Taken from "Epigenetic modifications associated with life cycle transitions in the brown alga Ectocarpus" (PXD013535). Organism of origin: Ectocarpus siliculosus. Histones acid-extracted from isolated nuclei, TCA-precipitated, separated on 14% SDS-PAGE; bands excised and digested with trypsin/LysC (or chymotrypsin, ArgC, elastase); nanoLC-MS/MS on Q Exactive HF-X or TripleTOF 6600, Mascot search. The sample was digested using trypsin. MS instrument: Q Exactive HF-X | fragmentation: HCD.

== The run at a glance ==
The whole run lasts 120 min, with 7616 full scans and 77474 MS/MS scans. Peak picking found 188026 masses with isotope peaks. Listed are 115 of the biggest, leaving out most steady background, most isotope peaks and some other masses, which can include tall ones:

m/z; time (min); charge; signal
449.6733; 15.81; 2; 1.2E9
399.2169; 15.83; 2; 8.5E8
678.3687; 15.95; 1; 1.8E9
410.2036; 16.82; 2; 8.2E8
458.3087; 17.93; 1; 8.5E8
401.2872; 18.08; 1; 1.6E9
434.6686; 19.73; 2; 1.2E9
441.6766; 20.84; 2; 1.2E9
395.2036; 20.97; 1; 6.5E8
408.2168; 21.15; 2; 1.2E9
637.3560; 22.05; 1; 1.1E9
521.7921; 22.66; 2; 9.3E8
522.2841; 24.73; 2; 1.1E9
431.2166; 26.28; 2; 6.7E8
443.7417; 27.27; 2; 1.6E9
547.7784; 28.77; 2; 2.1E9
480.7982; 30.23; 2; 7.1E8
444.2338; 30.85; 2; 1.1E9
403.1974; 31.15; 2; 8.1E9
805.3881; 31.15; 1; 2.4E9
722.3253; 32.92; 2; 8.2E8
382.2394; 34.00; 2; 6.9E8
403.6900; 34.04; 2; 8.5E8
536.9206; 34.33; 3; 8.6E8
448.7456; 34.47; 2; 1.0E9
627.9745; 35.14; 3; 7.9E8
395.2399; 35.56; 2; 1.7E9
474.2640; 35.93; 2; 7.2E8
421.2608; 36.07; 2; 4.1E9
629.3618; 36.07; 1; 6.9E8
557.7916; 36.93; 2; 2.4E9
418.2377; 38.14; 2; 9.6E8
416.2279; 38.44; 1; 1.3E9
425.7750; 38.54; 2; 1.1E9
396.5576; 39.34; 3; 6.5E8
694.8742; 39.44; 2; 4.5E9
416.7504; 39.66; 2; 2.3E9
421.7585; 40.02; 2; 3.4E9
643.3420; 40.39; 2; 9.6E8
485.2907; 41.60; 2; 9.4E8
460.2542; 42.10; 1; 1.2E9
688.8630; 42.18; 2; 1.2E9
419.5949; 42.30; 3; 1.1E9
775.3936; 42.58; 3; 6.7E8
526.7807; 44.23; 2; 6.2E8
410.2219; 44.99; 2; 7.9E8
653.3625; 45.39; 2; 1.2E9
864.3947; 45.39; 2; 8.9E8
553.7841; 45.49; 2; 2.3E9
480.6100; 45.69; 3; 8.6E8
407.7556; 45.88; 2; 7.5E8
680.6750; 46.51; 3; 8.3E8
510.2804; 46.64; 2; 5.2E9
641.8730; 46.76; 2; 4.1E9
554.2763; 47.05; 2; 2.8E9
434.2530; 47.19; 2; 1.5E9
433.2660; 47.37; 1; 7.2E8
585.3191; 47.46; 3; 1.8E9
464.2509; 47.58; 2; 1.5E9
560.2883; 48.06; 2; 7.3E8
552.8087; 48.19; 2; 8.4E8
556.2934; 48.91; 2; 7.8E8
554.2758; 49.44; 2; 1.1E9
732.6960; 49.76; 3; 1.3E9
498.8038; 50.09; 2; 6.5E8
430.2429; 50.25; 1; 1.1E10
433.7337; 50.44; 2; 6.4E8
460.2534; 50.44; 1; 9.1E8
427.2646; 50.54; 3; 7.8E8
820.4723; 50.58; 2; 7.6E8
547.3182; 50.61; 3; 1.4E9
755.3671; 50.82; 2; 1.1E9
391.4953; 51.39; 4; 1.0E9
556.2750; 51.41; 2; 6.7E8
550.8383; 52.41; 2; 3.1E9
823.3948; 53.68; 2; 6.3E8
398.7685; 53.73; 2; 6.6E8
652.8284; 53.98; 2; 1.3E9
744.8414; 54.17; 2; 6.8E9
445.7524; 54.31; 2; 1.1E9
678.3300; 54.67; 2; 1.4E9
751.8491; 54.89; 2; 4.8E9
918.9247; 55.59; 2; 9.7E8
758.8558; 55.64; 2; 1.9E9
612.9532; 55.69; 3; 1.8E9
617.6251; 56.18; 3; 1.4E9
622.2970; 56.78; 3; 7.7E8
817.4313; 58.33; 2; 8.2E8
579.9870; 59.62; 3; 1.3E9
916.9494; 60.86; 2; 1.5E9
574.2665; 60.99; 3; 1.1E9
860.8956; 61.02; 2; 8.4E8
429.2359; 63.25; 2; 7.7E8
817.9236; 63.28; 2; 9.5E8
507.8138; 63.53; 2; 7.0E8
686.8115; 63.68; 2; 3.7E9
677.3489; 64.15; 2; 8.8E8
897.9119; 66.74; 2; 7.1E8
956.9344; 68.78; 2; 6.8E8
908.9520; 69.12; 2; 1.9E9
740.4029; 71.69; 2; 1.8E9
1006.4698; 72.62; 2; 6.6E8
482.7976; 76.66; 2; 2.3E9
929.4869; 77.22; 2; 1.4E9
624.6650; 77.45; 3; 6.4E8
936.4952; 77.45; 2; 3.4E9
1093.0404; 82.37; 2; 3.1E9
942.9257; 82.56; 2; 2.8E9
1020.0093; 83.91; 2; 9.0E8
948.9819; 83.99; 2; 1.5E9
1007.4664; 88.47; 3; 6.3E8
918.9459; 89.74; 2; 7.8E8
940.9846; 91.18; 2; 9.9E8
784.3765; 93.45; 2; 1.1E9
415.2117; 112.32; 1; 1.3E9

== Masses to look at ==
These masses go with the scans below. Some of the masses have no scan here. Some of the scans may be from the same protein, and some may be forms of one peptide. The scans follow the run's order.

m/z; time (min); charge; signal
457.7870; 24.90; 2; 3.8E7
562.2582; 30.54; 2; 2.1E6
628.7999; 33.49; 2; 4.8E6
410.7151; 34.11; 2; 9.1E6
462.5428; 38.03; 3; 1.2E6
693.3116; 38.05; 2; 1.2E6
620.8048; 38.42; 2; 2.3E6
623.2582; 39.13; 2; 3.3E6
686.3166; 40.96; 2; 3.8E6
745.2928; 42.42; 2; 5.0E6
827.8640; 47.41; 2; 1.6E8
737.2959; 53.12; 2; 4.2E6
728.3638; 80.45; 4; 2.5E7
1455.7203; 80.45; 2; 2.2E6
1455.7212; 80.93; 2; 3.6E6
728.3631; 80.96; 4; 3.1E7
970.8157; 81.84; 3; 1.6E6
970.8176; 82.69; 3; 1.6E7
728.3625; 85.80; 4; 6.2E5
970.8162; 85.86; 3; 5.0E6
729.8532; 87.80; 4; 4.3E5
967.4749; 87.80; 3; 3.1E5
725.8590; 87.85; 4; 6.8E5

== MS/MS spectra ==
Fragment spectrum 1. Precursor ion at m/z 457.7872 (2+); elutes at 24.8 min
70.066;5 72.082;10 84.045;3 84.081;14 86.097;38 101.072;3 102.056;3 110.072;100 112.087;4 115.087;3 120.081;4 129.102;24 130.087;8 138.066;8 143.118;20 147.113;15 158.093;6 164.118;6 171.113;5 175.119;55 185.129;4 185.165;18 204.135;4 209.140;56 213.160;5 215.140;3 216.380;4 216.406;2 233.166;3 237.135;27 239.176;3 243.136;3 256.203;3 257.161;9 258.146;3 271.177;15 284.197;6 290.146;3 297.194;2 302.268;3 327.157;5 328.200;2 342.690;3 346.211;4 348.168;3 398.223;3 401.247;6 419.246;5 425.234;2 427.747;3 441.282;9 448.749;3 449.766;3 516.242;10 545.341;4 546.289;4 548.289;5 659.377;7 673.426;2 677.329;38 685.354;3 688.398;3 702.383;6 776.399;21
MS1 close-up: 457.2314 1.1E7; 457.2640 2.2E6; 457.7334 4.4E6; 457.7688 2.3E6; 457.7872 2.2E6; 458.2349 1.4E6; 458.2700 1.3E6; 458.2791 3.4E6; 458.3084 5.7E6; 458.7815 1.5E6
Peak annotations: 147.113: y1 +K; 204.135: y2 +G; 546.289: y6; 659.377: y7 +L; 401.247: y8 2+ +K[+14.0157]; 256.203: b2 +LK[+14.0157]; 129.102: y1-H2O; 130.087: y1-NH3; 239.176: b2-NH3; 70.066: imm P; 84.081: imm K-NH3; 86.097: imm L/I
Assignment: LK[+14.0157]LTGPSGK (toss-up, 40%)
From: ferredoxin--NADP(+) reductase (Esi_0112_0005, D8LCX8), if the peptide is right

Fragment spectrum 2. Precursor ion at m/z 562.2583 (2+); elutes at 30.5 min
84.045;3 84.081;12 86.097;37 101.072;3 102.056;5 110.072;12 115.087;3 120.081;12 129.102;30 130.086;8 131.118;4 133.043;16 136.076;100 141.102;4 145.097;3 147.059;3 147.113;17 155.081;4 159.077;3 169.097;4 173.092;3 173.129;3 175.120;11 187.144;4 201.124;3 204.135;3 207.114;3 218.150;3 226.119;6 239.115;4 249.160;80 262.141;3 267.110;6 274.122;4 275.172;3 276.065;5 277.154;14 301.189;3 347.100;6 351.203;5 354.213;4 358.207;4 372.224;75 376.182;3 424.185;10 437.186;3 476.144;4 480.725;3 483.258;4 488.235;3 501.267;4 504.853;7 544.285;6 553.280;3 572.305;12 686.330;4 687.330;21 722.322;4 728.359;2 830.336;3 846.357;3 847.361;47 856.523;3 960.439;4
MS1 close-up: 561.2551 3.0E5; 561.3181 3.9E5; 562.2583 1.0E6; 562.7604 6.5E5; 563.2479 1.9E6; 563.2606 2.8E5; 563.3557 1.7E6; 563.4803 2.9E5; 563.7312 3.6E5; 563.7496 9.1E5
Peak annotations: 147.113: y1 +K; 218.150: y2 +A; 275.172: y3 +G; 372.224: y4 +P; 501.267: y5 +E; 572.305: y6 +A; 687.330: y7 +D; 847.361: y8 +C[+57.0215]; 424.185: y8 2+; 960.439: y9 +L; 480.725: y9 2+; 277.154: b2 +YL; 437.186: b3 +C[+57.0215]; 129.102: y1-H2O; 130.086: y1-NH3; 201.124: y2-NH3; 354.213: y4-H2O; 483.258: y5-H2O; 830.336: y8-NH3; 249.160: a2; 155.081: internal PG; 226.119: internal PGA; 274.122: internal LC[+57.0215]; 276.065: internal C[+57.0215]D; 347.100: internal C[+57.0215]DA; 476.144: internal C[+57.0215]DAE; 84.045: imm E-H2O; 84.081: imm K-NH3; 86.097: imm L/I; 102.056: imm E; 133.043: imm C(cam); 136.076: imm Y
Assignment: YLC[+57.0215]DAEPGAK (near certain, 99%)
From: ferredoxin--NADP(+) reductase (Esi_0112_0005, D8LCX8)

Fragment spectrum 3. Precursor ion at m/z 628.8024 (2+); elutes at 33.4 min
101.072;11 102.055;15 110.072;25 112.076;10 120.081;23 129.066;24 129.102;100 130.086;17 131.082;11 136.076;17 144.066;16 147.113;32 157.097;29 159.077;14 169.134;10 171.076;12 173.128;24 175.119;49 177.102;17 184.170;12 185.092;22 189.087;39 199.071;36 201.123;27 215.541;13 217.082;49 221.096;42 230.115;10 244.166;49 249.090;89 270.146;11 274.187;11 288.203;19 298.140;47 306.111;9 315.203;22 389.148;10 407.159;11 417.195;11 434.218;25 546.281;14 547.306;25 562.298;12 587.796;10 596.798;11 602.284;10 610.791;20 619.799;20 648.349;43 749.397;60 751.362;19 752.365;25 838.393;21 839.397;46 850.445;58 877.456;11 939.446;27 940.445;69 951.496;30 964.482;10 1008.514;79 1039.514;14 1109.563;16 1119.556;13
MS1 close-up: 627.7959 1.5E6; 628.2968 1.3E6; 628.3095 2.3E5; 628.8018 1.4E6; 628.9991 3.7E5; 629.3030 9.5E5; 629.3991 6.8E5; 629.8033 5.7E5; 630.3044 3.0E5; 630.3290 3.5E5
Peak annotations: 175.119: y1 +R; 274.187: y2 +V; 434.218: y3 +C[+57.0215]; 547.306: y4 +L; 648.349: y5 +T; 749.397: y6 +T; 850.445: y7 +T; 951.496: y8 +T; 1008.514: y9 +G; 1109.563: y10 +T; 249.090: b2 +M[+15.9949]T; 306.111: b3 +G; 407.159: b4 +T; 417.195: y3-NH3; 546.281: y10-H2O 2+; 185.092: b2-CH4SO; 389.148: b4-H2O; 221.096: a2; 619.799: precursor-H2O 2+
Assignment: M[+15.9949]TGTTTTLC[+57.0215]VR (near certain, 99%)
From: ferredoxin--NADP(+) reductase (Esi_0112_0005, D8LCX8)

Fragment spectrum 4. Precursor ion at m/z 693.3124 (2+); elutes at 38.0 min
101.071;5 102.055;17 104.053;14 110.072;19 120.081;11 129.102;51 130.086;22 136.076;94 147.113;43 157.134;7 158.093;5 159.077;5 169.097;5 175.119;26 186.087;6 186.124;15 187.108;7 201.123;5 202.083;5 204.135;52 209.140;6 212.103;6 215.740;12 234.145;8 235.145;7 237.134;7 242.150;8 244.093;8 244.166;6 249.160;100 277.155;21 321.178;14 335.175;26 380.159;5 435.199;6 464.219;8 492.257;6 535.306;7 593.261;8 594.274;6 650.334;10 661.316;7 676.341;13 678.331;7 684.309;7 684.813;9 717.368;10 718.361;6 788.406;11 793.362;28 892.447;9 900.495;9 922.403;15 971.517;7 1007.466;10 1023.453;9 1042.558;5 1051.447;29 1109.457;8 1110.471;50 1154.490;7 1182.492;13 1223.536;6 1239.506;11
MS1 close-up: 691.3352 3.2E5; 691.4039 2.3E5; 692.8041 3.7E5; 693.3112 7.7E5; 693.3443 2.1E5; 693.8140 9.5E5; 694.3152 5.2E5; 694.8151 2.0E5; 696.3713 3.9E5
Peak annotations: 147.113: y1 +K; 204.135: y2 +G; 335.175: y3 +M; 464.219: y4 +E; 593.261: y5 +E; 492.257: b4; 678.331: b5 +W; 793.362: b6 +D; 922.403: b7 +E; 1051.447: b8 +E; 1182.492: b9 +M; 1239.506: b10 +G; 129.102: y1-H2O; 130.086: y1-NH3; 186.124: y2-H2O; 187.108: y2-NH3; 661.316: b5-NH3; 1023.453: a8; 1154.490: a9; 684.309: precursor-H2O 2+; 102.055: imm E; 104.053: imm M; 136.076: imm Y; 684.813: precursor-H2O 2+ M+1
Assignment: RATYWDEEMGK (near certain, 99%)
From: ferredoxin--NADP(+) reductase (Esi_0112_0005, D8LCX8)

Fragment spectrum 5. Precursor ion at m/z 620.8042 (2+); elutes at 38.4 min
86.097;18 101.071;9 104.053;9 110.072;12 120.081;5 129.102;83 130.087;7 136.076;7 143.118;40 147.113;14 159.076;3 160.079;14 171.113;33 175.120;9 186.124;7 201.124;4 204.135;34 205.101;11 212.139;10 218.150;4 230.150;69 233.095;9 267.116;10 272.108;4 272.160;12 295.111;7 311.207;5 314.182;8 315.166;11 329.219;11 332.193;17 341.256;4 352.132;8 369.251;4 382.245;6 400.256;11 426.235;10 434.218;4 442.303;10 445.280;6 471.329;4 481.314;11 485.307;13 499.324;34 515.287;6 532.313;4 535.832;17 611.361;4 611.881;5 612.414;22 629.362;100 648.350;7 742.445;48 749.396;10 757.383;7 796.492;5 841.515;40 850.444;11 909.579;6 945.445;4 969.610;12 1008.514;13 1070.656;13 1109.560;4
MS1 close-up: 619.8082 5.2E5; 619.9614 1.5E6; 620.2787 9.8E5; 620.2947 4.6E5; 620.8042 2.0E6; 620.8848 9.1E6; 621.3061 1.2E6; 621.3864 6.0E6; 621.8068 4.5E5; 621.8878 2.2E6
Compared with scan 3, this peptide measures about 16.00 Da lighter. Recurring here: scan 3's y1, y3, y5, y6, y7, y9 and y10. Moved by the same mass: scan 3's b2 to 233.095.
Peak annotations: 175.120: y1 +R; 434.218: y3 +C[+57.0215]V; 648.350: y5 +TL; 749.396: y6 +T; 850.444: y7 +T; 1008.514: y9 +GT; 1109.560: y10 +T; 233.095: b2 +MT; 272.108: b3-H2O; 205.101: a2; 86.097: imm L/I; 104.053: imm M
Assignment: MTGTTTTLC[+57.0215]VR (very likely, 90%)
From: ferredoxin--NADP(+) reductase (Esi_0112_0005, D8LCX8)

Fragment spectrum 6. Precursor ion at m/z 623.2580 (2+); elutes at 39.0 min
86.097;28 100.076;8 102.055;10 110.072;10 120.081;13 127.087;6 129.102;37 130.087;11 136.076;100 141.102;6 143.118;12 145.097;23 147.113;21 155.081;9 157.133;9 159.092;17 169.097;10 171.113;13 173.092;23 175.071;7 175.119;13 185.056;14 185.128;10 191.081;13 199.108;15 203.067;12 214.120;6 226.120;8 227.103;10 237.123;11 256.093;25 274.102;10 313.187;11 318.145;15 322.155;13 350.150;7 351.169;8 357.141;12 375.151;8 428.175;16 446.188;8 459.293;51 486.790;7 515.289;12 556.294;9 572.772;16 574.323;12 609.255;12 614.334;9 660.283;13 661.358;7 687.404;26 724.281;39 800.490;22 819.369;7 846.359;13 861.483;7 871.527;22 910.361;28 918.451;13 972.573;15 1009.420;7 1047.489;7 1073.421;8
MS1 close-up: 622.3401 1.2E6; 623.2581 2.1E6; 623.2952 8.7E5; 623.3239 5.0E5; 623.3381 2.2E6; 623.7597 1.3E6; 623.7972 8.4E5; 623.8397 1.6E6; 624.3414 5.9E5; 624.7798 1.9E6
Peak annotations: 147.113: y1 +K; 351.169: y3 +M[+15.9949]G; 609.255: y5 +EE; 724.281: y6 +D; 910.361: y7 +W; 1073.421: y8 +Y; 173.092: b2 +AT; 129.102: y1-H2O; 130.087: y1-NH3; 660.283: y6-CH4SO; 846.359: y7-CH4SO; 1009.420: y8-CH4SO; 155.081: b2-H2O; 318.145: b3-H2O; 145.097: a2; 102.055: imm E; 136.076: imm Y; 159.092: imm W
Assignment: ATYWDEEM[+15.9949]GK (near certain, 99%)
From: ferredoxin--NADP(+) reductase (Esi_0112_0005, D8LCX8)
Looks chimeric with: DSATAILDPSKK (2+), giving 203.067: b2; 274.102: b3; 375.151: b4; 446.188: b5; 459.293: y4; 574.323: y5; 687.404: y6; 800.490: y7; 871.527: y8; 972.573: y9

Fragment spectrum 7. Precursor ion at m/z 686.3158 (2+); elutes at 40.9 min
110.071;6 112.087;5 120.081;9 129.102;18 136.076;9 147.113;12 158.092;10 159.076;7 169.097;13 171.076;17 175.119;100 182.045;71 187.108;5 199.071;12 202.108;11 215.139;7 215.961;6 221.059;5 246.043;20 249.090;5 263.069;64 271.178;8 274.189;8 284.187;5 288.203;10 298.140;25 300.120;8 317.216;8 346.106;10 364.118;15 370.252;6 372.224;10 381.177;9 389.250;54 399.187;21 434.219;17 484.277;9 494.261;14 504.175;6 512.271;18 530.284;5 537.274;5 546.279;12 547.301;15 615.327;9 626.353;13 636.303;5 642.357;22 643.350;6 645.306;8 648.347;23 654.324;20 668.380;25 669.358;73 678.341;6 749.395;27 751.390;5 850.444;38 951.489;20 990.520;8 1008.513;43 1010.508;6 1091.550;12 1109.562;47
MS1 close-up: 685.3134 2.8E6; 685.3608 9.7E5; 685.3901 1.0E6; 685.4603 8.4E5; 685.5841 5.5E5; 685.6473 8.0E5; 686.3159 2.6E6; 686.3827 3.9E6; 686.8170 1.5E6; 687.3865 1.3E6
Against scan 3, this peptide measures about 115.03 Da heavier. The peaks in common include scan 3's y3, y4, y5, y6, y7, y8, y9 and y10. Moved by the same mass: that scan's b2 to 364.118 (b3 here).
Peak annotations: 175.119: y1 +R; 274.189: y2 +V; 434.219: y3 +C[+57.0215]; 547.301: y4 +L; 648.347: y5 +T; 749.395: y6 +T; 850.444: y7 +T; 951.489: y8 +T; 1008.513: y9 +G; 1109.562: y10 +T; 263.069: b2 +DM[+15.9949]; 364.118: b3 +T; 158.092: y1-NH3; 1091.550: y10-H2O; 546.279: y10-H2O 2+; 199.071: b2-CH4SO; 300.120: b3-CH4SO; 346.106: b3-H2O; 504.175: b5-H2O; 159.076: internal TG; 215.139: internal TL; 249.090: internal M[+15.9949]T; 112.087: imm R-NH3
Assignment: DM[+15.9949]TGTTTTLC[+57.0215]VR (near certain, 99%)
From: ferredoxin--NADP(+) reductase (Esi_0112_0005, D8LCX8)

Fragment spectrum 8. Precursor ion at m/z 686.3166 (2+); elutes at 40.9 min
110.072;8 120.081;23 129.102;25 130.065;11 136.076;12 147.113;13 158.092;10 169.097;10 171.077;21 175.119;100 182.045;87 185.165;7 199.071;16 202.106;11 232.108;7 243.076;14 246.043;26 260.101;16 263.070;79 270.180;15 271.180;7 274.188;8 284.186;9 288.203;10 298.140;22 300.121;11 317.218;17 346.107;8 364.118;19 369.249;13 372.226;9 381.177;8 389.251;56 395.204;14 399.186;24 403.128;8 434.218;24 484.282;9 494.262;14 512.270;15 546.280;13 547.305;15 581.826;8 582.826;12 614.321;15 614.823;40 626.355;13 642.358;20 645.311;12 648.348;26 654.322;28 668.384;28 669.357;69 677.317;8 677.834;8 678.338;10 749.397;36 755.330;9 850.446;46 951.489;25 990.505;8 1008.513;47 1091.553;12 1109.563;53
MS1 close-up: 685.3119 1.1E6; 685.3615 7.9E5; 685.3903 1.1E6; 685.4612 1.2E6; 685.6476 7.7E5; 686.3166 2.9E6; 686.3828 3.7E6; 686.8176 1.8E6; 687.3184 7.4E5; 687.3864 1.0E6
The same precursor as scan 7 and at about the same time. Shared peaks include scan 7's y3, y4, y5, y6, y7, y8, y9 and y10.
Peak annotations: 175.119: y1 +R; 274.188: y2 +V; 434.218: y3 +C[+57.0215]; 547.305: y4 +L; 648.348: y5 +T; 749.397: y6 +T; 850.446: y7 +T; 951.489: y8 +T; 1008.513: y9 +G; 1109.563: y10 +T; 263.070: b2 +DM[+15.9949]; 364.118: b3 +T; 158.092: y1-NH3; 990.505: y9-H2O; 1091.553: y10-H2O; 546.280: y10-H2O 2+; 199.071: b2-CH4SO; 300.121: b3-CH4SO; 346.107: b3-H2O; 403.128: b4-H2O; 677.317: precursor-H2O 2+
Assignment: DM[+15.9949]TGTTTTLC[+57.0215]VR (near certain, 99%)
From: ferredoxin--NADP(+) reductase (Esi_0112_0005, D8LCX8)

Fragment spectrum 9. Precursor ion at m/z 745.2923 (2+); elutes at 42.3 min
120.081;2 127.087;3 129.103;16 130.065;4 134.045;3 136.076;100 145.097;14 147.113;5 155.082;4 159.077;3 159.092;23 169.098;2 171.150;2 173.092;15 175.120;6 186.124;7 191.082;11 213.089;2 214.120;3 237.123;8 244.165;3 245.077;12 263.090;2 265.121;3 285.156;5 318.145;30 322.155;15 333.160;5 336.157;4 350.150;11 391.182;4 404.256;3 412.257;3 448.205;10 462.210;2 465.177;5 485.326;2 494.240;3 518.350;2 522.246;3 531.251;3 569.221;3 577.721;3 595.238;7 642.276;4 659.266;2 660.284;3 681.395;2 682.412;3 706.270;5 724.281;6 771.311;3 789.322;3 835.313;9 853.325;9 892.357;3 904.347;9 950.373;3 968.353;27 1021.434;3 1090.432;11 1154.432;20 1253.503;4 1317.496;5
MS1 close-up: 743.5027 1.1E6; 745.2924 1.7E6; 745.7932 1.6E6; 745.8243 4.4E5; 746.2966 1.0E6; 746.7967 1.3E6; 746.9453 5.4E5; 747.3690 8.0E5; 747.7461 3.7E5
Against scan 6, the neutral mass is about 244.07 Da heavier. The peaks in common include that scan's b2. Moved by the same mass: that scan's y1 to 391.182 (y3 here), y3 to 595.238 (y5 here), y5 to 853.325 (y7 here), y6 to 968.353 (y8 here), y7 to 1154.432 (y9 here).
Peak annotations: 134.045: y1 +D; 263.090: y2 +E; 391.182: y3 +K; 448.205: y4 +G; 595.238: y5 +M[+15.9949]; 724.281: y6 +E; 853.325: y7 +E; 968.353: y8 +D; 1154.432: y9 +W; 577.721: y9 2+; 1317.496: y10 +Y; 173.092: b2 +AT; 336.157: b3 +Y; 245.077: y2-H2O; 660.284: y6-CH4SO; 706.270: y6-H2O; 789.322: y7-CH4SO; 835.313: y7-H2O; 1090.432: y9-CH4SO; 1253.503: y10-CH4SO; 155.082: b2-H2O; 318.145: b3-H2O; 145.097: a2; 186.124: internal GK; 237.123: internal TY-CO; 265.121: internal TY; 322.155: internal YW-CO; 333.160: internal M[+15.9949]GK; 350.150: internal YW; 465.177: internal YWD; 136.076: imm Y; 159.092: imm W
Assignment: ATYWDEEM[+15.9949]GKED (near certain, 99%)
From: ferredoxin--NADP(+) reductase (Esi_0112_0005, D8LCX8)

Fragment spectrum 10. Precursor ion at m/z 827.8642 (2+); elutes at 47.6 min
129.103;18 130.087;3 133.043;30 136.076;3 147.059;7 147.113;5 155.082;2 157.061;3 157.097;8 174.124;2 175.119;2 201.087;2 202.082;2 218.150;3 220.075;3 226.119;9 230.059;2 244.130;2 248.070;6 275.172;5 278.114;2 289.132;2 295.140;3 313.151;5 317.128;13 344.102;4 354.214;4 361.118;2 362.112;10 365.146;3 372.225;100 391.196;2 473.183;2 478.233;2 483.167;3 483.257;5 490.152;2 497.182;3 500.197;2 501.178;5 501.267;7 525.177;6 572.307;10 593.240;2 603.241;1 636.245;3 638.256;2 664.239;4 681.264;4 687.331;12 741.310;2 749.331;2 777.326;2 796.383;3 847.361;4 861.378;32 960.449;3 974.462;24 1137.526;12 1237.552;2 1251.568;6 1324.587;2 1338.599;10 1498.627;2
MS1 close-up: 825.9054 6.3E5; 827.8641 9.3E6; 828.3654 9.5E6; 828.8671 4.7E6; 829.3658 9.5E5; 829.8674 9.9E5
Compared with scan 2, the neutral mass is about 531.21 Da heavier. The peaks in common include scan 2's y1, y2, y3, y4, y5, y6 and y7.
Peak annotations: 147.113: y1 +K; 218.150: y2 +A; 275.172: y3 +G; 372.225: y4 +P; 501.267: y5 +E; 572.307: y6 +A; 687.331: y7 +D; 861.378: y8 +C[+71.0371]; 974.462: y9 +L; 1137.526: y10 +Y; 1251.568: y11 +N; 1338.599: y12 +S; 1498.627: y13 +C[+57.0215]; 157.097: b2 +GV; 317.128: b3 +C[+57.0215]; 681.264: b6 +SNY; 130.087: y1-NH3; 354.214: y4-H2O; 483.257: y5-H2O; 741.310: y13-NH3 2+; 500.197: b5-H2O; 501.178: b5-NH3; 664.239: b6-NH3; 777.326: b7-NH3; 129.103: a2; 289.132: a3; 155.082: internal PG; 201.087: internal AE; 202.082: internal SN; 220.075: internal C[+57.0215]S-CO; 226.119: internal PGA; 230.059: internal C[+57.0215]S-H2O; 248.070: internal C[+57.0215]S; 278.114: internal NY; 344.102: internal C[+57.0215]SN-H2O; 361.118: internal C[+71.0371]DA; 362.112: internal C[+57.0215]SN; 365.146: internal SNY; 391.196: internal NYL; 478.233: internal SNYL; 525.177: internal C[+57.0215]SNY; 133.043: imm C(cam); 136.076: imm Y
Assignment: GVC[+57.0215]SNYLC[+71.0371]DAEPGAK (very likely, 90%)
From: ferredoxin--NADP(+) reductase (Esi_0112_0005, D8LCX8)

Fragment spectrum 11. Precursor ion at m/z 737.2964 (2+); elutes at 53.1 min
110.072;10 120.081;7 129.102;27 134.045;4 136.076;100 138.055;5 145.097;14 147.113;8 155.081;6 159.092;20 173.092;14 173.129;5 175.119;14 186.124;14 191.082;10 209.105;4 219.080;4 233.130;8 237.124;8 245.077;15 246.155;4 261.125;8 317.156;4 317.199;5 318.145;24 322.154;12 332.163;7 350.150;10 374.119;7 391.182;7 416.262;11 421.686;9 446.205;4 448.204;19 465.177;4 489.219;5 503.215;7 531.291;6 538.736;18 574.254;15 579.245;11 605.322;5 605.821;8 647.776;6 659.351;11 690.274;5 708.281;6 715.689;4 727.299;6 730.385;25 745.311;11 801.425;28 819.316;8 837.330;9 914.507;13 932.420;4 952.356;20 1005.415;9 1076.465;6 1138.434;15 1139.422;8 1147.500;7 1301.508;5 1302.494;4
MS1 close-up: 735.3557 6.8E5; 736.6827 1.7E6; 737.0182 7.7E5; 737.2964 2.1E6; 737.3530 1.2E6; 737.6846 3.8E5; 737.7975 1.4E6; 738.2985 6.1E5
Relative to scan 9, this peptide measures about 15.99 Da lighter. Recurring here: scan 9's b2, y1, y3 and y4. Shifted by that mass: scan 9's y5 to 579.245, y6 to 708.281, y7 to 837.330, y8 to 952.356, y9 to 1138.434.
Peak annotations: 134.045: y1 +D; 391.182: y3 +KE; 448.204: y4 +G; 579.245: y5 +M; 708.281: y6 +E; 837.330: y7 +E; 952.356: y8 +D; 1138.434: y9 +W; 1301.508: y10 +Y; 173.092: b2 +AT; 245.077: y2-H2O; 690.274: y6-H2O; 819.316: y7-H2O; 155.081: b2-H2O; 318.145: b3-H2O; 145.097: a2; 186.124: internal GK; 322.154: internal YW-CO; 350.150: internal YW; 374.119: internal DEE; 446.205: internal EMGK; 465.177: internal YWD; 136.076: imm Y; 159.092: imm W
Assignment: ATYWDEEMGKED (near certain, 99%)
From: ferredoxin--NADP(+) reductase (Esi_0112_0005, D8LCX8)

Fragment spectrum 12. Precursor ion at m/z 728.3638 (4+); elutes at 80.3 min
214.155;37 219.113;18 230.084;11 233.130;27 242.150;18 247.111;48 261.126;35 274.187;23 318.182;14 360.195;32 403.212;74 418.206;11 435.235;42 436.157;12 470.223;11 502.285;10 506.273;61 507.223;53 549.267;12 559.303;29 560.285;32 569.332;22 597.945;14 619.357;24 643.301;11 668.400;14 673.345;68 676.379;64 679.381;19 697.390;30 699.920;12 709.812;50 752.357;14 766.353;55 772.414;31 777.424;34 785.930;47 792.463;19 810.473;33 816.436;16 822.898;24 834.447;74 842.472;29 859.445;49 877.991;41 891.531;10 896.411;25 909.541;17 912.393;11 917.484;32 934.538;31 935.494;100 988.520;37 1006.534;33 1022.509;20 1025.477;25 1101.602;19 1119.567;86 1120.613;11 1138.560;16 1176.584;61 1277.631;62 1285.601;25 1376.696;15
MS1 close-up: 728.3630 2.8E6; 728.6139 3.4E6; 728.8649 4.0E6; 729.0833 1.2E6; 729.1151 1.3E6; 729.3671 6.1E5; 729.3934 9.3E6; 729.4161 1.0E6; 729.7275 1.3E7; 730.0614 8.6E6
Peak annotations: 435.235: y3 +PYR; 506.273: y4 +A; 619.357: y5 +I; 676.379: y6 +G; 777.424: y7 +T; 834.447: y8 +G; 935.494: y9 +T; 1006.534: y10 +A; 709.812: b12 2+; 766.353: b13 2+ +L; 822.898: b14 2+ +I; 896.411: b15 2+ +M[+15.9949]; 418.206: y3-NH3; 816.436: y8-H2O; 917.484: y9-H2O; 988.520: y10-H2O; 1101.602: y11-H2O; 643.301: b11-H2O 2+; 242.150: internal GIA; 470.223: internal PEDK
Assignment: VMLM[+31.9898]PEDKPETDLIM[+15.9949]IATGTGIAPYR (likely, 75%); else VM[+31.9898]LMPEDKPETDLIM[+15.9949]IATGTGIAPYR (long shot, 15%)
The doubt is over which residue is modified.
From: ferredoxin--NADP(+) reductase (Esi_0112_0005, D8LCX8)

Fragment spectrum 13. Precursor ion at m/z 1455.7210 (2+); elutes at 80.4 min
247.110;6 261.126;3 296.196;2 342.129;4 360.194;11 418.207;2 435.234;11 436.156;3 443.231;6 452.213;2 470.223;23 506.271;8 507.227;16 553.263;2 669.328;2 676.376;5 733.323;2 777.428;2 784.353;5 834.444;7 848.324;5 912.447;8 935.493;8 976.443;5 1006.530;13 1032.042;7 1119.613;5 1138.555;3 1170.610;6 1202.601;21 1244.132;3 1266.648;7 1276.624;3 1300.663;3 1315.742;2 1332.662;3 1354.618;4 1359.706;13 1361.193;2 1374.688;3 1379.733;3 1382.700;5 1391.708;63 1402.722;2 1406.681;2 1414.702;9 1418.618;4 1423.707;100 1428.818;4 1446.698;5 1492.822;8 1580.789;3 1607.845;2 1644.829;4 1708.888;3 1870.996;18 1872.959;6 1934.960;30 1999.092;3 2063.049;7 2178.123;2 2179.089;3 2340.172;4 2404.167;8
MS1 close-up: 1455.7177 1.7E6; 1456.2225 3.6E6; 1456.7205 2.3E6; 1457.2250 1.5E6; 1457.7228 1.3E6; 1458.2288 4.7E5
Peak annotations: 435.234: y3 +PYR; 506.271: y4 +A; 676.376: y6 +GI; 777.428: y7 +T; 834.444: y8 +G; 935.493: y9 +T; 1006.530: y10 +A; 1119.613: y11 +I; 1266.648: y12 +M[+15.9949]; 1379.733: y13 +I; 1492.822: y14 +L; 1607.845: y15 +D; 1708.888: y16 +T; 1032.042: y19 2+ +KPE; 2178.123: y20 +D; 1202.601: y22 2+ +PE; 507.227: b4; 733.323: b6 +PE; 976.443: b8 +DK; 1418.618: b12; 418.207: y3-NH3; 1315.742: y13-CH4SO; 1428.818: y14-CH4SO; 1870.996: y18-CH4SO; 1999.092: y19-CH4SO; 1170.610: y22-CH4SO 2+; 1423.707: precursor-CH4SO 2+; 1446.698: precursor-H2O 2+; 342.129: internal PED; 470.223: internal PEDK
Assignment: VMLM[+31.9898]PEDKPETDLIM[+15.9949]IATGTGIAPYR (likely, 65%); else VM[+31.9898]LMPEDKPETDLIM[+15.9949]IATGTGIAPYR (long shot, 25%)
The doubt is over which residue is modified.
From: ferredoxin--NADP(+) reductase (Esi_0112_0005, D8LCX8)

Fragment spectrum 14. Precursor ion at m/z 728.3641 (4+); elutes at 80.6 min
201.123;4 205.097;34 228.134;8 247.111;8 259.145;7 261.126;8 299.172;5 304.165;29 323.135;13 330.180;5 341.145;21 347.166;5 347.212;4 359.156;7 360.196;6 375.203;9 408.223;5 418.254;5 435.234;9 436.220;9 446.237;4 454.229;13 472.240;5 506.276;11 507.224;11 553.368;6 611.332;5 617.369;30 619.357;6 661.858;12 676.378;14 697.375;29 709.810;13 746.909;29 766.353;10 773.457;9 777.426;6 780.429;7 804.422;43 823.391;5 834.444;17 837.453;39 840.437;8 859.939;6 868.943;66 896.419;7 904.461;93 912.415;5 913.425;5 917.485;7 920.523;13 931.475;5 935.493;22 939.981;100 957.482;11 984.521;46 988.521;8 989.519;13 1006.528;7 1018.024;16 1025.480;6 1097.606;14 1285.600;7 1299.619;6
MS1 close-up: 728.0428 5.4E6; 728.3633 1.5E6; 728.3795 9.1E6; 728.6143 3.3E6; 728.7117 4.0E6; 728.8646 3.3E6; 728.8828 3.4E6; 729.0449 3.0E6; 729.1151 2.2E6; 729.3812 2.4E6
Peak annotations: 435.234: y3 +PYR; 506.276: y4 +A; 619.357: y5 +I; 676.378: y6 +G; 777.426: y7 +T; 834.444: y8 +G; 935.493: y9 +T; 1006.528: y10 +A; 746.909: y14 2+; 804.422: y15 2+ +D; 507.224: b4; 709.810: b12 2+; 766.353: b13 2+ +L; 896.419: b15 2+ +IM[+15.9949]; 330.180: y6-NH3 2+; 917.485: y9-H2O; 988.521: y10-H2O; 989.519: y10-NH3; 1285.600: b11-H2O
Assignment: VMLM[+31.9898]PEDKPETDLIM[+15.9949]IATGTGIAPYR (likely, 65%); else VM[+31.9898]LMPEDKPETDLIM[+15.9949]IATGTGIAPYR (long shot, 20%)
The doubt is over which residue is modified.
From: ferredoxin--NADP(+) reductase (Esi_0112_0005, D8LCX8)

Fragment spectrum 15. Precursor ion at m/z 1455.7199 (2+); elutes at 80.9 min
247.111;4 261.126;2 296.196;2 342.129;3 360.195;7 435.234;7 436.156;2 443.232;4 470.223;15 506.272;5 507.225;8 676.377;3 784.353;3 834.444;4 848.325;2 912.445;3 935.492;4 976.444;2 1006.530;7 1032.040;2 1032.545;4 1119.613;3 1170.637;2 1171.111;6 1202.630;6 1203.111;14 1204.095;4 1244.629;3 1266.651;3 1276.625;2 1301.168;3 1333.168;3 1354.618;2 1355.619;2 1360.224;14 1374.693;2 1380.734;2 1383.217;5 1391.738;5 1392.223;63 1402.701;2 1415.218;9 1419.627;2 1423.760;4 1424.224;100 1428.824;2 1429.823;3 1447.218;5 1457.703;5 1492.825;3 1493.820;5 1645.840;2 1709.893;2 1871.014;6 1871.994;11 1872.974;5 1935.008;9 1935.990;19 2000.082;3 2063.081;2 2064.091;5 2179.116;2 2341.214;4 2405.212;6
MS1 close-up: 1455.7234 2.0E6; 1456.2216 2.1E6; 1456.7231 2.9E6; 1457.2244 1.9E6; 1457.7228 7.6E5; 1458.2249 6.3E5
Peak annotations: 435.234: y3 +PYR; 506.272: y4 +A; 676.377: y6 +GI; 834.444: y8 +GT; 935.492: y9 +T; 1006.530: y10 +A; 1119.613: y11 +I; 1266.651: y12 +M[+15.9949]; 1492.825: y14 +LI; 1935.008: y18; 2063.081: y19 +K; 1032.040: y19 2+; 507.225: b4; 976.444: b8; 1428.824: y14-CH4SO; 1447.218: precursor-NH3 2+; 1032.545: y19 2+ M+1; 1429.823: y14-CH4SO M+1; 1493.820: y14 M+1
Assignment: VMLM[+31.9898]PEDKPETDLIM[+15.9949]IATGTGIAPYR (long shot, 30%); else VM[+31.9898]LMPEDKPETDLIM[+15.9949]IATGTGIAPYR (long shot, 10%)
The doubt is over which residue is modified.
From: ferredoxin--NADP(+) reductase (Esi_0112_0005, D8LCX8), if the peptide is right

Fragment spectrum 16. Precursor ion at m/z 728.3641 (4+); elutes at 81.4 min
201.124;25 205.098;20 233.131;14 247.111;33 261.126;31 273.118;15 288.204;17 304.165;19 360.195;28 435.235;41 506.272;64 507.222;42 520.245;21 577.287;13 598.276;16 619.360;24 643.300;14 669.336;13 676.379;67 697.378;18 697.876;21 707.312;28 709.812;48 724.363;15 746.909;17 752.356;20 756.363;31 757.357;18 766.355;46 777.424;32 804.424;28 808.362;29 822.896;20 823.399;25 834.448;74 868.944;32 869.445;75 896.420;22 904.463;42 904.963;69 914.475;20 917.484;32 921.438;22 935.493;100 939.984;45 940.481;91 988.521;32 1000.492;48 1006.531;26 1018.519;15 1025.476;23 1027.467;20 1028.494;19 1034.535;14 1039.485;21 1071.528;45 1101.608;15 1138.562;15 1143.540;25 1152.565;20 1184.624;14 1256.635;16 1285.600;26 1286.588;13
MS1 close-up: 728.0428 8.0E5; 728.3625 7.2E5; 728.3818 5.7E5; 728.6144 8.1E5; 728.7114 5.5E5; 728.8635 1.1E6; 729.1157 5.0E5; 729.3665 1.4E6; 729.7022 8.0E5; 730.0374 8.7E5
Peak annotations: 435.235: y3 +PYR; 506.272: y4 +A; 619.360: y5 +I; 676.379: y6 +G; 777.424: y7 +T; 834.448: y8 +G; 935.493: y9 +T; 1006.531: y10 +A; 746.909: y14 2+; 804.424: y15 2+ +D; 709.812: b12 2+; 766.355: b13 2+ +L; 822.896: b14 2+ +I; 896.420: b15 2+ +M[+15.9949]; 917.484: y9-H2O; 988.521: y10-H2O; 1101.608: y11-H2O; 643.300: b11-H2O 2+; 233.131: internal IM[+15.9949]-CO; 261.126: internal IM[+15.9949]; 823.399: b14 2+ M+1
Assignment: VMLM[+31.9898]PEDKPETDLIM[+15.9949]IATGTGIAPYR (likely, 75%); else VM[+31.9898]LMPEDKPETDLIM[+15.9949]IATGTGIAPYR (long shot, 15%)
The doubt is over which residue is modified.
From: ferredoxin--NADP(+) reductase (Esi_0112_0005, D8LCX8)

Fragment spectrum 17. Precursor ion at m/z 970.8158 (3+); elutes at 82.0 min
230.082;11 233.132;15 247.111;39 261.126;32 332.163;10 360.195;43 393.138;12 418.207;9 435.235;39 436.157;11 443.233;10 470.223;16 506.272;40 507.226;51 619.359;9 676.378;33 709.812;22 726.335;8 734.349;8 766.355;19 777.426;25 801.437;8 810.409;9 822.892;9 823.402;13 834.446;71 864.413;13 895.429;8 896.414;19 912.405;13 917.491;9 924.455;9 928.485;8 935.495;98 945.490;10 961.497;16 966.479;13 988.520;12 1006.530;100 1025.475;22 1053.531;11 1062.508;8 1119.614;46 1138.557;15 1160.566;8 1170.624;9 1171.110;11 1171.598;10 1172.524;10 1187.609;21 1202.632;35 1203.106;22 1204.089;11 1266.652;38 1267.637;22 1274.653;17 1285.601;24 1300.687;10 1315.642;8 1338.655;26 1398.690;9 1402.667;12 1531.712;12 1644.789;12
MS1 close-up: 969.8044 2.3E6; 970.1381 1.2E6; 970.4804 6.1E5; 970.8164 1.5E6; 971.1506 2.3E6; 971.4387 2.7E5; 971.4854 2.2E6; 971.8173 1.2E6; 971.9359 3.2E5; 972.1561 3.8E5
Peak annotations: 435.235: y3 +PYR; 506.272: y4 +A; 619.359: y5 +I; 676.378: y6 +G; 777.426: y7 +T; 834.446: y8 +G; 935.495: y9 +T; 1006.530: y10 +A; 1119.614: y11 +I; 1266.652: y12 +M[+15.9949]; 507.226: b4; 709.812: b12 2+; 1531.712: b13 +L; 766.355: b13 2+; 1644.789: b14 +I; 822.892: b14 2+; 896.414: b15 2+ +M[+15.9949]; 418.207: y3-NH3; 917.491: y9-H2O; 988.520: y10-H2O; 233.132: internal IM[+15.9949]-CO; 261.126: internal IM[+15.9949]; 332.163: internal M[+15.9949]IA; 470.223: internal PEDK
Assignment: VMLM[+31.9898]PEDKPETDLIM[+15.9949]IATGTGIAPYR (likely, 75%); else VM[+31.9898]LMPEDKPETDLIM[+15.9949]IATGTGIAPYR (long shot, 10%)
The doubt is over which residue is modified.
From: ferredoxin--NADP(+) reductase (Esi_0112_0005, D8LCX8)

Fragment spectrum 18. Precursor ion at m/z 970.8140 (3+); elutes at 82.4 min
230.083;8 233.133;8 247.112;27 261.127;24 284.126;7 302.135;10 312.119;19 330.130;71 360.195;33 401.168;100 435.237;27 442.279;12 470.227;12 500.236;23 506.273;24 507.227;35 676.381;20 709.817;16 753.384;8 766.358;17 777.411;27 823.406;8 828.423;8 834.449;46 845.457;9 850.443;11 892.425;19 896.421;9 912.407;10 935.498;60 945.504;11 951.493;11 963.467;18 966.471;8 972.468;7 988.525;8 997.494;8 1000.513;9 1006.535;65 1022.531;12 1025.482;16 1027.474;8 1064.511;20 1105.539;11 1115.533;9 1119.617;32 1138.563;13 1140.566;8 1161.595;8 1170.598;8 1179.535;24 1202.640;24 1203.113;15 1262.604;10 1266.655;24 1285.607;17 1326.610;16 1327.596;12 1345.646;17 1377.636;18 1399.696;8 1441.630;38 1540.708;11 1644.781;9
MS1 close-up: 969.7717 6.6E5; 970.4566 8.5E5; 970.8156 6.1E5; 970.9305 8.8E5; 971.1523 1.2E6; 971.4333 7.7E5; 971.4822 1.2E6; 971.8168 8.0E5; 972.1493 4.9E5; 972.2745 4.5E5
Peak annotations: 435.237: y3 +PYR; 506.273: y4 +A; 676.381: y6 +GI; 834.449: y8 +GT; 935.498: y9 +T; 1006.535: y10 +A; 1119.617: y11 +I; 1266.655: y12 +M[+15.9949]; 507.227: b4; 709.817: b12 2+; 766.358: b13 2+ +L; 1644.781: b14 +I; 896.421: b15 2+ +M[+15.9949]; 988.525: y10-H2O; 470.227: internal PEDK
Assignment: VMLM[+31.9898]PEDKPETDLIM[+15.9949]IATGTGIAPYR (long shot, 30%); else VM[+31.9898]LMPEDKPETDLIM[+15.9949]IATGTGIAPYR (long shot, 5%)
The doubt is over which residue is modified.
From: ferredoxin--NADP(+) reductase (Esi_0112_0005, D8LCX8), if the peptide is right

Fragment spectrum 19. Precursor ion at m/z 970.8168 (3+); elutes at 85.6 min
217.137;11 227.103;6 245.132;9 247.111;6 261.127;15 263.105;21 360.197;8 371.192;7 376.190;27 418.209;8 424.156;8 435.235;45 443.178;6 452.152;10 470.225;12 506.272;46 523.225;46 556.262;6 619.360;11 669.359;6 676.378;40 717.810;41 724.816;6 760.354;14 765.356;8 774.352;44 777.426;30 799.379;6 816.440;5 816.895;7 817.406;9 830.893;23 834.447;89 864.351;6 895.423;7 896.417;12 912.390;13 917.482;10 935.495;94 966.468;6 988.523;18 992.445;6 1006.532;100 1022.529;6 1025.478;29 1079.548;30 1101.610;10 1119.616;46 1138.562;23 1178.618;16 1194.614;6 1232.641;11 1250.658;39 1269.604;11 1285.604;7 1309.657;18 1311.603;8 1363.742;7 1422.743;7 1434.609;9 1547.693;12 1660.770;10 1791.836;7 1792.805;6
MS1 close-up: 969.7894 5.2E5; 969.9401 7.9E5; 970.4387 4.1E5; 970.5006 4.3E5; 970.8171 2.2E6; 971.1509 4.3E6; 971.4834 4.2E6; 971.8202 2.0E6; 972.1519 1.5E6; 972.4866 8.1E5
Peak annotations: 435.235: y3 +PYR; 506.272: y4 +A; 619.360: y5 +I; 676.378: y6 +G; 777.426: y7 +T; 834.447: y8 +G; 935.495: y9 +T; 1006.532: y10 +A; 1119.616: y11 +I; 1250.658: y12 +M; 1363.742: y13 +I; 1194.614: y22 2+; 263.105: b2 +VM[+31.9898]; 376.190: b3 +L; 523.225: b4 +M[+15.9949]; 864.351: b7 +PED; 992.445: b8 +K; 1434.609: b12; 717.810: b12 2+; 1547.693: b13 +L; 774.352: b13 2+; 1660.770: b14 +I; 830.893: b14 2+; 1791.836: b15 +M; 896.417: b15 2+; 418.209: y3-NH3; 816.440: y8-H2O; 917.482: y9-H2O; 988.523: y10-H2O; 1101.610: y11-H2O; 1232.641: y12-H2O; 217.137: internal IM-CO; 227.103: internal PE; 245.132: internal IM; 261.127: internal LM[+15.9949]; 424.156: internal M[+31.9898]LM[+15.9949]; 443.178: internal PETD; 470.225: internal PEDK; 556.262: internal PETDL
Assignment: VM[+31.9898]LM[+15.9949]PEDKPETDLIMIATGTGIAPYR (very likely, 85%)
From: ferredoxin--NADP(+) reductase (Esi_0112_0005, D8LCX8)

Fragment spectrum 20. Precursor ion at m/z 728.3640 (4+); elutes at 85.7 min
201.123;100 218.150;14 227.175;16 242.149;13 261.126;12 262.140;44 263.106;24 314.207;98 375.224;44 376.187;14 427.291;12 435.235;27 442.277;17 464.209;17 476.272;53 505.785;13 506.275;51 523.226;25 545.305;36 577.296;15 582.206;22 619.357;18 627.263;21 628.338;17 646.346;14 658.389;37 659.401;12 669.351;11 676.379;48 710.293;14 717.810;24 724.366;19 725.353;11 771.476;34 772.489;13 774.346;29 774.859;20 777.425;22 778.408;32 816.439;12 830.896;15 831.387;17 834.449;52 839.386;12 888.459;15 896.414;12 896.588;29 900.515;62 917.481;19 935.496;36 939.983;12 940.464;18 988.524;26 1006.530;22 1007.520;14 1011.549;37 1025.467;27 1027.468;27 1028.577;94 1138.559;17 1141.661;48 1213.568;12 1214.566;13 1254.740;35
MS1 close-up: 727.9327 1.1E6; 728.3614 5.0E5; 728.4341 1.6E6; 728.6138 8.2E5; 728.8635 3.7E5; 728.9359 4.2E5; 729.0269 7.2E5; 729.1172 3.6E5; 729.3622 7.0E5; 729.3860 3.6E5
The same neutral mass as scan 19, in a different charge state and at about the same time. Shared peaks include that scan's y3, y4, y5, y6, y7, y8, y9 and y10.
Peak annotations: 435.235: y3 +PYR; 506.275: y4 +A; 619.357: y5 +I; 676.379: y6 +G; 777.425: y7 +T; 834.449: y8 +G; 935.496: y9 +T; 1006.530: y10 +A; 263.106: b2 +VM[+31.9898]; 376.187: b3 +L; 523.226: b4 +M[+15.9949]; 717.810: b12 2+; 774.346: b13 2+ +L; 830.896: b14 2+ +I; 896.414: b15 2+ +M; 816.439: y8-H2O; 917.481: y9-H2O; 988.524: y10-H2O; 242.149: internal GIA
Assignment: VM[+31.9898]LM[+15.9949]PEDKPETDLIMIATGTGIAPYR (very likely, 85%)
From: ferredoxin--NADP(+) reductase (Esi_0112_0005, D8LCX8)

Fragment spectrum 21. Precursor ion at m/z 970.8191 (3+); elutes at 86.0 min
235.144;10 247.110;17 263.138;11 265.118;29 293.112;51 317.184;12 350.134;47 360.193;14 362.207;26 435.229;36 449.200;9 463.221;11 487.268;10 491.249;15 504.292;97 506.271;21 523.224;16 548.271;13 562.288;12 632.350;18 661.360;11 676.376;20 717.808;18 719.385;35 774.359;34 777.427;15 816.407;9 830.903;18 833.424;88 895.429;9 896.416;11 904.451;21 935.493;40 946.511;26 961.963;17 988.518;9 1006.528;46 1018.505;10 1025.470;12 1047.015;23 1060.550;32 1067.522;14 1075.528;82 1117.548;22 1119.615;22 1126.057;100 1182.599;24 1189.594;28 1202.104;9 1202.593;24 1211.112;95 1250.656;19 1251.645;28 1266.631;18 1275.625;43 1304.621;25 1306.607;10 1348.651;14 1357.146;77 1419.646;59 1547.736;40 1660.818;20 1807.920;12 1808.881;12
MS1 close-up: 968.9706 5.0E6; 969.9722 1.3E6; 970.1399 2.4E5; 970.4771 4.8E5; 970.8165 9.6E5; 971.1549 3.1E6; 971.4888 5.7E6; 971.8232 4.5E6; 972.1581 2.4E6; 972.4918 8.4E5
The same precursor as scan 19 and at about the same time. A modification may sit on another residue here, which would move the fragments between the two sites. Shared peaks include that scan's y3, y4, y6, y7, y9, y10, y11 and y12.
Peak annotations: 435.229: y3 +PYR; 506.271: y4 +A; 676.376: y6 +GI; 777.427: y7 +T; 935.493: y9 +TG; 1006.528: y10 +A; 1119.615: y11 +I; 1250.656: y12 +M; 247.110: b2 +VM[+15.9949]; 360.193: b3 +L; 523.224: b4 +M[+31.9898]; 717.808: b12 2+; 774.359: b13 2+ +L; 830.903: b14 2+ +I; 896.416: b15 2+ +M; 1067.522: b19 2+; 988.518: y10-H2O
Assignment: VM[+15.9949]LM[+31.9898]PEDKPETDLIMIATGTGIAPYR (very likely, 90%)
From: ferredoxin--NADP(+) reductase (Esi_0112_0005, D8LCX8)

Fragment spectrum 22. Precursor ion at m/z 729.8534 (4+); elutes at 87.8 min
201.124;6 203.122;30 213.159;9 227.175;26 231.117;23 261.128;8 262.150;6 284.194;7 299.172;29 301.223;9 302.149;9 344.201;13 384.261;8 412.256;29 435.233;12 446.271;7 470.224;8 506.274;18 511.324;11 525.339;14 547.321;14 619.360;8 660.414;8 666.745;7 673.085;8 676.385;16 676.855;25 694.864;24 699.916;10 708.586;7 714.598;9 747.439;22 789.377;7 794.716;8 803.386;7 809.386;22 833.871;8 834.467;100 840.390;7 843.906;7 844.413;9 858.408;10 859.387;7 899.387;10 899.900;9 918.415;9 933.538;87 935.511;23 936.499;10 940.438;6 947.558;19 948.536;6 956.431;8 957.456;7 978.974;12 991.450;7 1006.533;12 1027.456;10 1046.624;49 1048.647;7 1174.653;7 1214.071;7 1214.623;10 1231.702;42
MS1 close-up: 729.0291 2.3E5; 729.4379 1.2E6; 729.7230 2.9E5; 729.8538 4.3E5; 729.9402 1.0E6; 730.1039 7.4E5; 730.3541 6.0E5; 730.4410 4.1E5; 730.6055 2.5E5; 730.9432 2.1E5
Peak annotations: 435.233: y3 +PYR; 506.274: y4 +A; 619.360: y5 +I; 676.385: y6 +G; 935.511: y9 +TGT; 1006.533: y10 +A; 978.974: y18 2+; 809.386: y22 3+; 858.408: y23 3+ +M[+15.9949]; 231.117: b2 +VM; 344.201: b3 +L; 833.871: b14 2+; 899.387: b15 2+ +M; 991.450: b17 2+ +IA; 203.122: a2; 470.224: internal PEDK
Assignment: VMLM[+15.9949]PEDKPETDLIMIATGTGIAPYR, carrying a calcium ion in place of two protons (+37.947 Da) at an undetermined site (long shot, 30%)
From: ferredoxin--NADP(+) reductase (Esi_0112_0005, D8LCX8), if the peptide is right

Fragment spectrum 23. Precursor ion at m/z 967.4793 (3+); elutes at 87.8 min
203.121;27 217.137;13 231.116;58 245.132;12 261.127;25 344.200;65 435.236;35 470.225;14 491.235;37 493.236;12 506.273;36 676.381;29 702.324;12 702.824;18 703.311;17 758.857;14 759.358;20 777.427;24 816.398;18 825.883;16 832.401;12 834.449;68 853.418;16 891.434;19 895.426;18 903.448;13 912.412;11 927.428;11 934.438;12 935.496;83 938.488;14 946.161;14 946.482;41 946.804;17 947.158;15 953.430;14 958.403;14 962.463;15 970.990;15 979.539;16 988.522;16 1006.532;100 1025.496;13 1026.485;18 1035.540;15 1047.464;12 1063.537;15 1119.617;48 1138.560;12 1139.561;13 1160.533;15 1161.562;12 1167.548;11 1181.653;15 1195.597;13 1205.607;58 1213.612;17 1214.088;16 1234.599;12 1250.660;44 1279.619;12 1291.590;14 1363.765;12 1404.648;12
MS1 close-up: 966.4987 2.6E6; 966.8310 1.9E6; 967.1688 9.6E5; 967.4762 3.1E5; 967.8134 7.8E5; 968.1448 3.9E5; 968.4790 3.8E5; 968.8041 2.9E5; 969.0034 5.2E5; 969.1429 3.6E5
Compared with scan 20, the neutral mass is about 10.01 Da lighter. Recurring here: scan 20's y3, y4, y6, y7, y8, y9 and y10. Moved by the same mass, divided by the ion's charge: that scan's b14 2+ to 825.883.
Peak annotations: 435.236: y3 +PYR; 506.273: y4 +A; 676.381: y6 +GI; 777.427: y7 +T; 834.449: y8 +G; 935.496: y9 +T; 1006.532: y10 +A; 1119.617: y11 +I; 1250.660: y12 +M; 970.990: y18 2+; 1205.607: y22 2+; 231.116: b2 +VM; 344.200: b3 +L; 491.235: b4 +M[+15.9949]; 825.883: b14 2+; 988.522: y10-H2O; 203.121: a2; 217.137: internal ML-CO; 245.132: internal ML; 261.127: internal LM[+15.9949]; 470.225: internal PEDK
Assignment: VMLM[+15.9949]PEDKPETDLIMIATGTGIAPYR + a sodium ion in place of a proton (+21.982 Da) (site open) (very likely, 90%)
From: ferredoxin--NADP(+) reductase (Esi_0112_0005, D8LCX8)

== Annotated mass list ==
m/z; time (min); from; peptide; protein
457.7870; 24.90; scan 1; LK[+14.0157]LTGPSGK (only a guess); ferredoxin--NADP(+) reductase (D8LCX8), if the peptide is right
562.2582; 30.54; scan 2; YLC[+57.0215]DAEPGAK; ferredoxin--NADP(+) reductase (D8LCX8)
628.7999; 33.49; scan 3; M[+15.9949]TGTTTTLC[+57.0215]VR; ferredoxin--NADP(+) reductase (D8LCX8)
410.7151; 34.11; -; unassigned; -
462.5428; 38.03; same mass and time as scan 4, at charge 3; RATYWDEEMGK; ferredoxin--NADP(+) reductase (D8LCX8)
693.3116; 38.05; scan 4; RATYWDEEMGK; ferredoxin--NADP(+) reductase (D8LCX8)
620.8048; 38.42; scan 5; MTGTTTTLC[+57.0215]VR; ferredoxin--NADP(+) reductase (D8LCX8)
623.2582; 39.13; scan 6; ATYWDEEM[+15.9949]GK; ferredoxin--NADP(+) reductase (D8LCX8)
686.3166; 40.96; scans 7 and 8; DM[+15.9949]TGTTTTLC[+57.0215]VR; ferredoxin--NADP(+) reductase (D8LCX8)
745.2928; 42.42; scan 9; ATYWDEEM[+15.9949]GKED; ferredoxin--NADP(+) reductase (D8LCX8)
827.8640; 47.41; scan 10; GVC[+57.0215]SNYLC[+71.0371]DAEPGAK; ferredoxin--NADP(+) reductase (D8LCX8)
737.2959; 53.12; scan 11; ATYWDEEMGKED; ferredoxin--NADP(+) reductase (D8LCX8)
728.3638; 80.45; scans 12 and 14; VMLM[+31.9898]PEDKPETDLIM[+15.9949]IATGTGIAPYR (site uncertain); ferredoxin--NADP(+) reductase (D8LCX8)
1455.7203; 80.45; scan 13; VMLM[+31.9898]PEDKPETDLIM[+15.9949]IATGTGIAPYR (site uncertain); ferredoxin--NADP(+) reductase (D8LCX8)
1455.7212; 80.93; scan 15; VMLM[+31.9898]PEDKPETDLIM[+15.9949]IATGTGIAPYR (only a guess); ferredoxin--NADP(+) reductase (D8LCX8), if the peptide is right
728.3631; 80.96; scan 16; VMLM[+31.9898]PEDKPETDLIM[+15.9949]IATGTGIAPYR (site uncertain); ferredoxin--NADP(+) reductase (D8LCX8)
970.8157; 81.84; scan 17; VMLM[+31.9898]PEDKPETDLIM[+15.9949]IATGTGIAPYR (site uncertain); ferredoxin--NADP(+) reductase (D8LCX8)
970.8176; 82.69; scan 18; VMLM[+31.9898]PEDKPETDLIM[+15.9949]IATGTGIAPYR (only a guess); ferredoxin--NADP(+) reductase (D8LCX8), if the peptide is right
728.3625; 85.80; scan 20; VM[+31.9898]LM[+15.9949]PEDKPETDLIMIATGTGIAPYR; ferredoxin--NADP(+) reductase (D8LCX8)
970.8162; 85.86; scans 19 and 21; VM[+15.9949]LM[+31.9898]PEDKPETDLIMIATGTGIAPYR; ferredoxin--NADP(+) reductase (D8LCX8)
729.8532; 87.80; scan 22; VMLM[+15.9949]PEDKPETDLIMIATGTGIAPYR + a calcium ion in place of two protons (+37.947 Da) (site open) (only a guess); ferredoxin--NADP(+) reductase (D8LCX8), if the peptide is right
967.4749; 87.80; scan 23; VMLM[+15.9949]PEDKPETDLIMIATGTGIAPYR, carrying a sodium ion in place of a proton (+21.982 Da) at an undetermined site; ferredoxin--NADP(+) reductase (D8LCX8)
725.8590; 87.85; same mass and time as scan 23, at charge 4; VMLM[+15.9949]PEDKPETDLIMIATGTGIAPYR, carrying a sodium ion in place of a proton (+21.982 Da) at an undetermined site; ferredoxin--NADP(+) reductase (D8LCX8)

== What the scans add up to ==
- Scans 2, 3, 4, 5, 6, 7, 8, 9, 10, 11, 12, 13, 14, 16, 17, 19, 20, 21 and 23: 8 peptides of ferredoxin--NADP(+) reductase (Esi_0112_0005, D8LCX8). These scans cover residues 171-195, 200-214 and 224-249 of its 414 residues. Scans 1, 15, 18 and 22 may belong here too.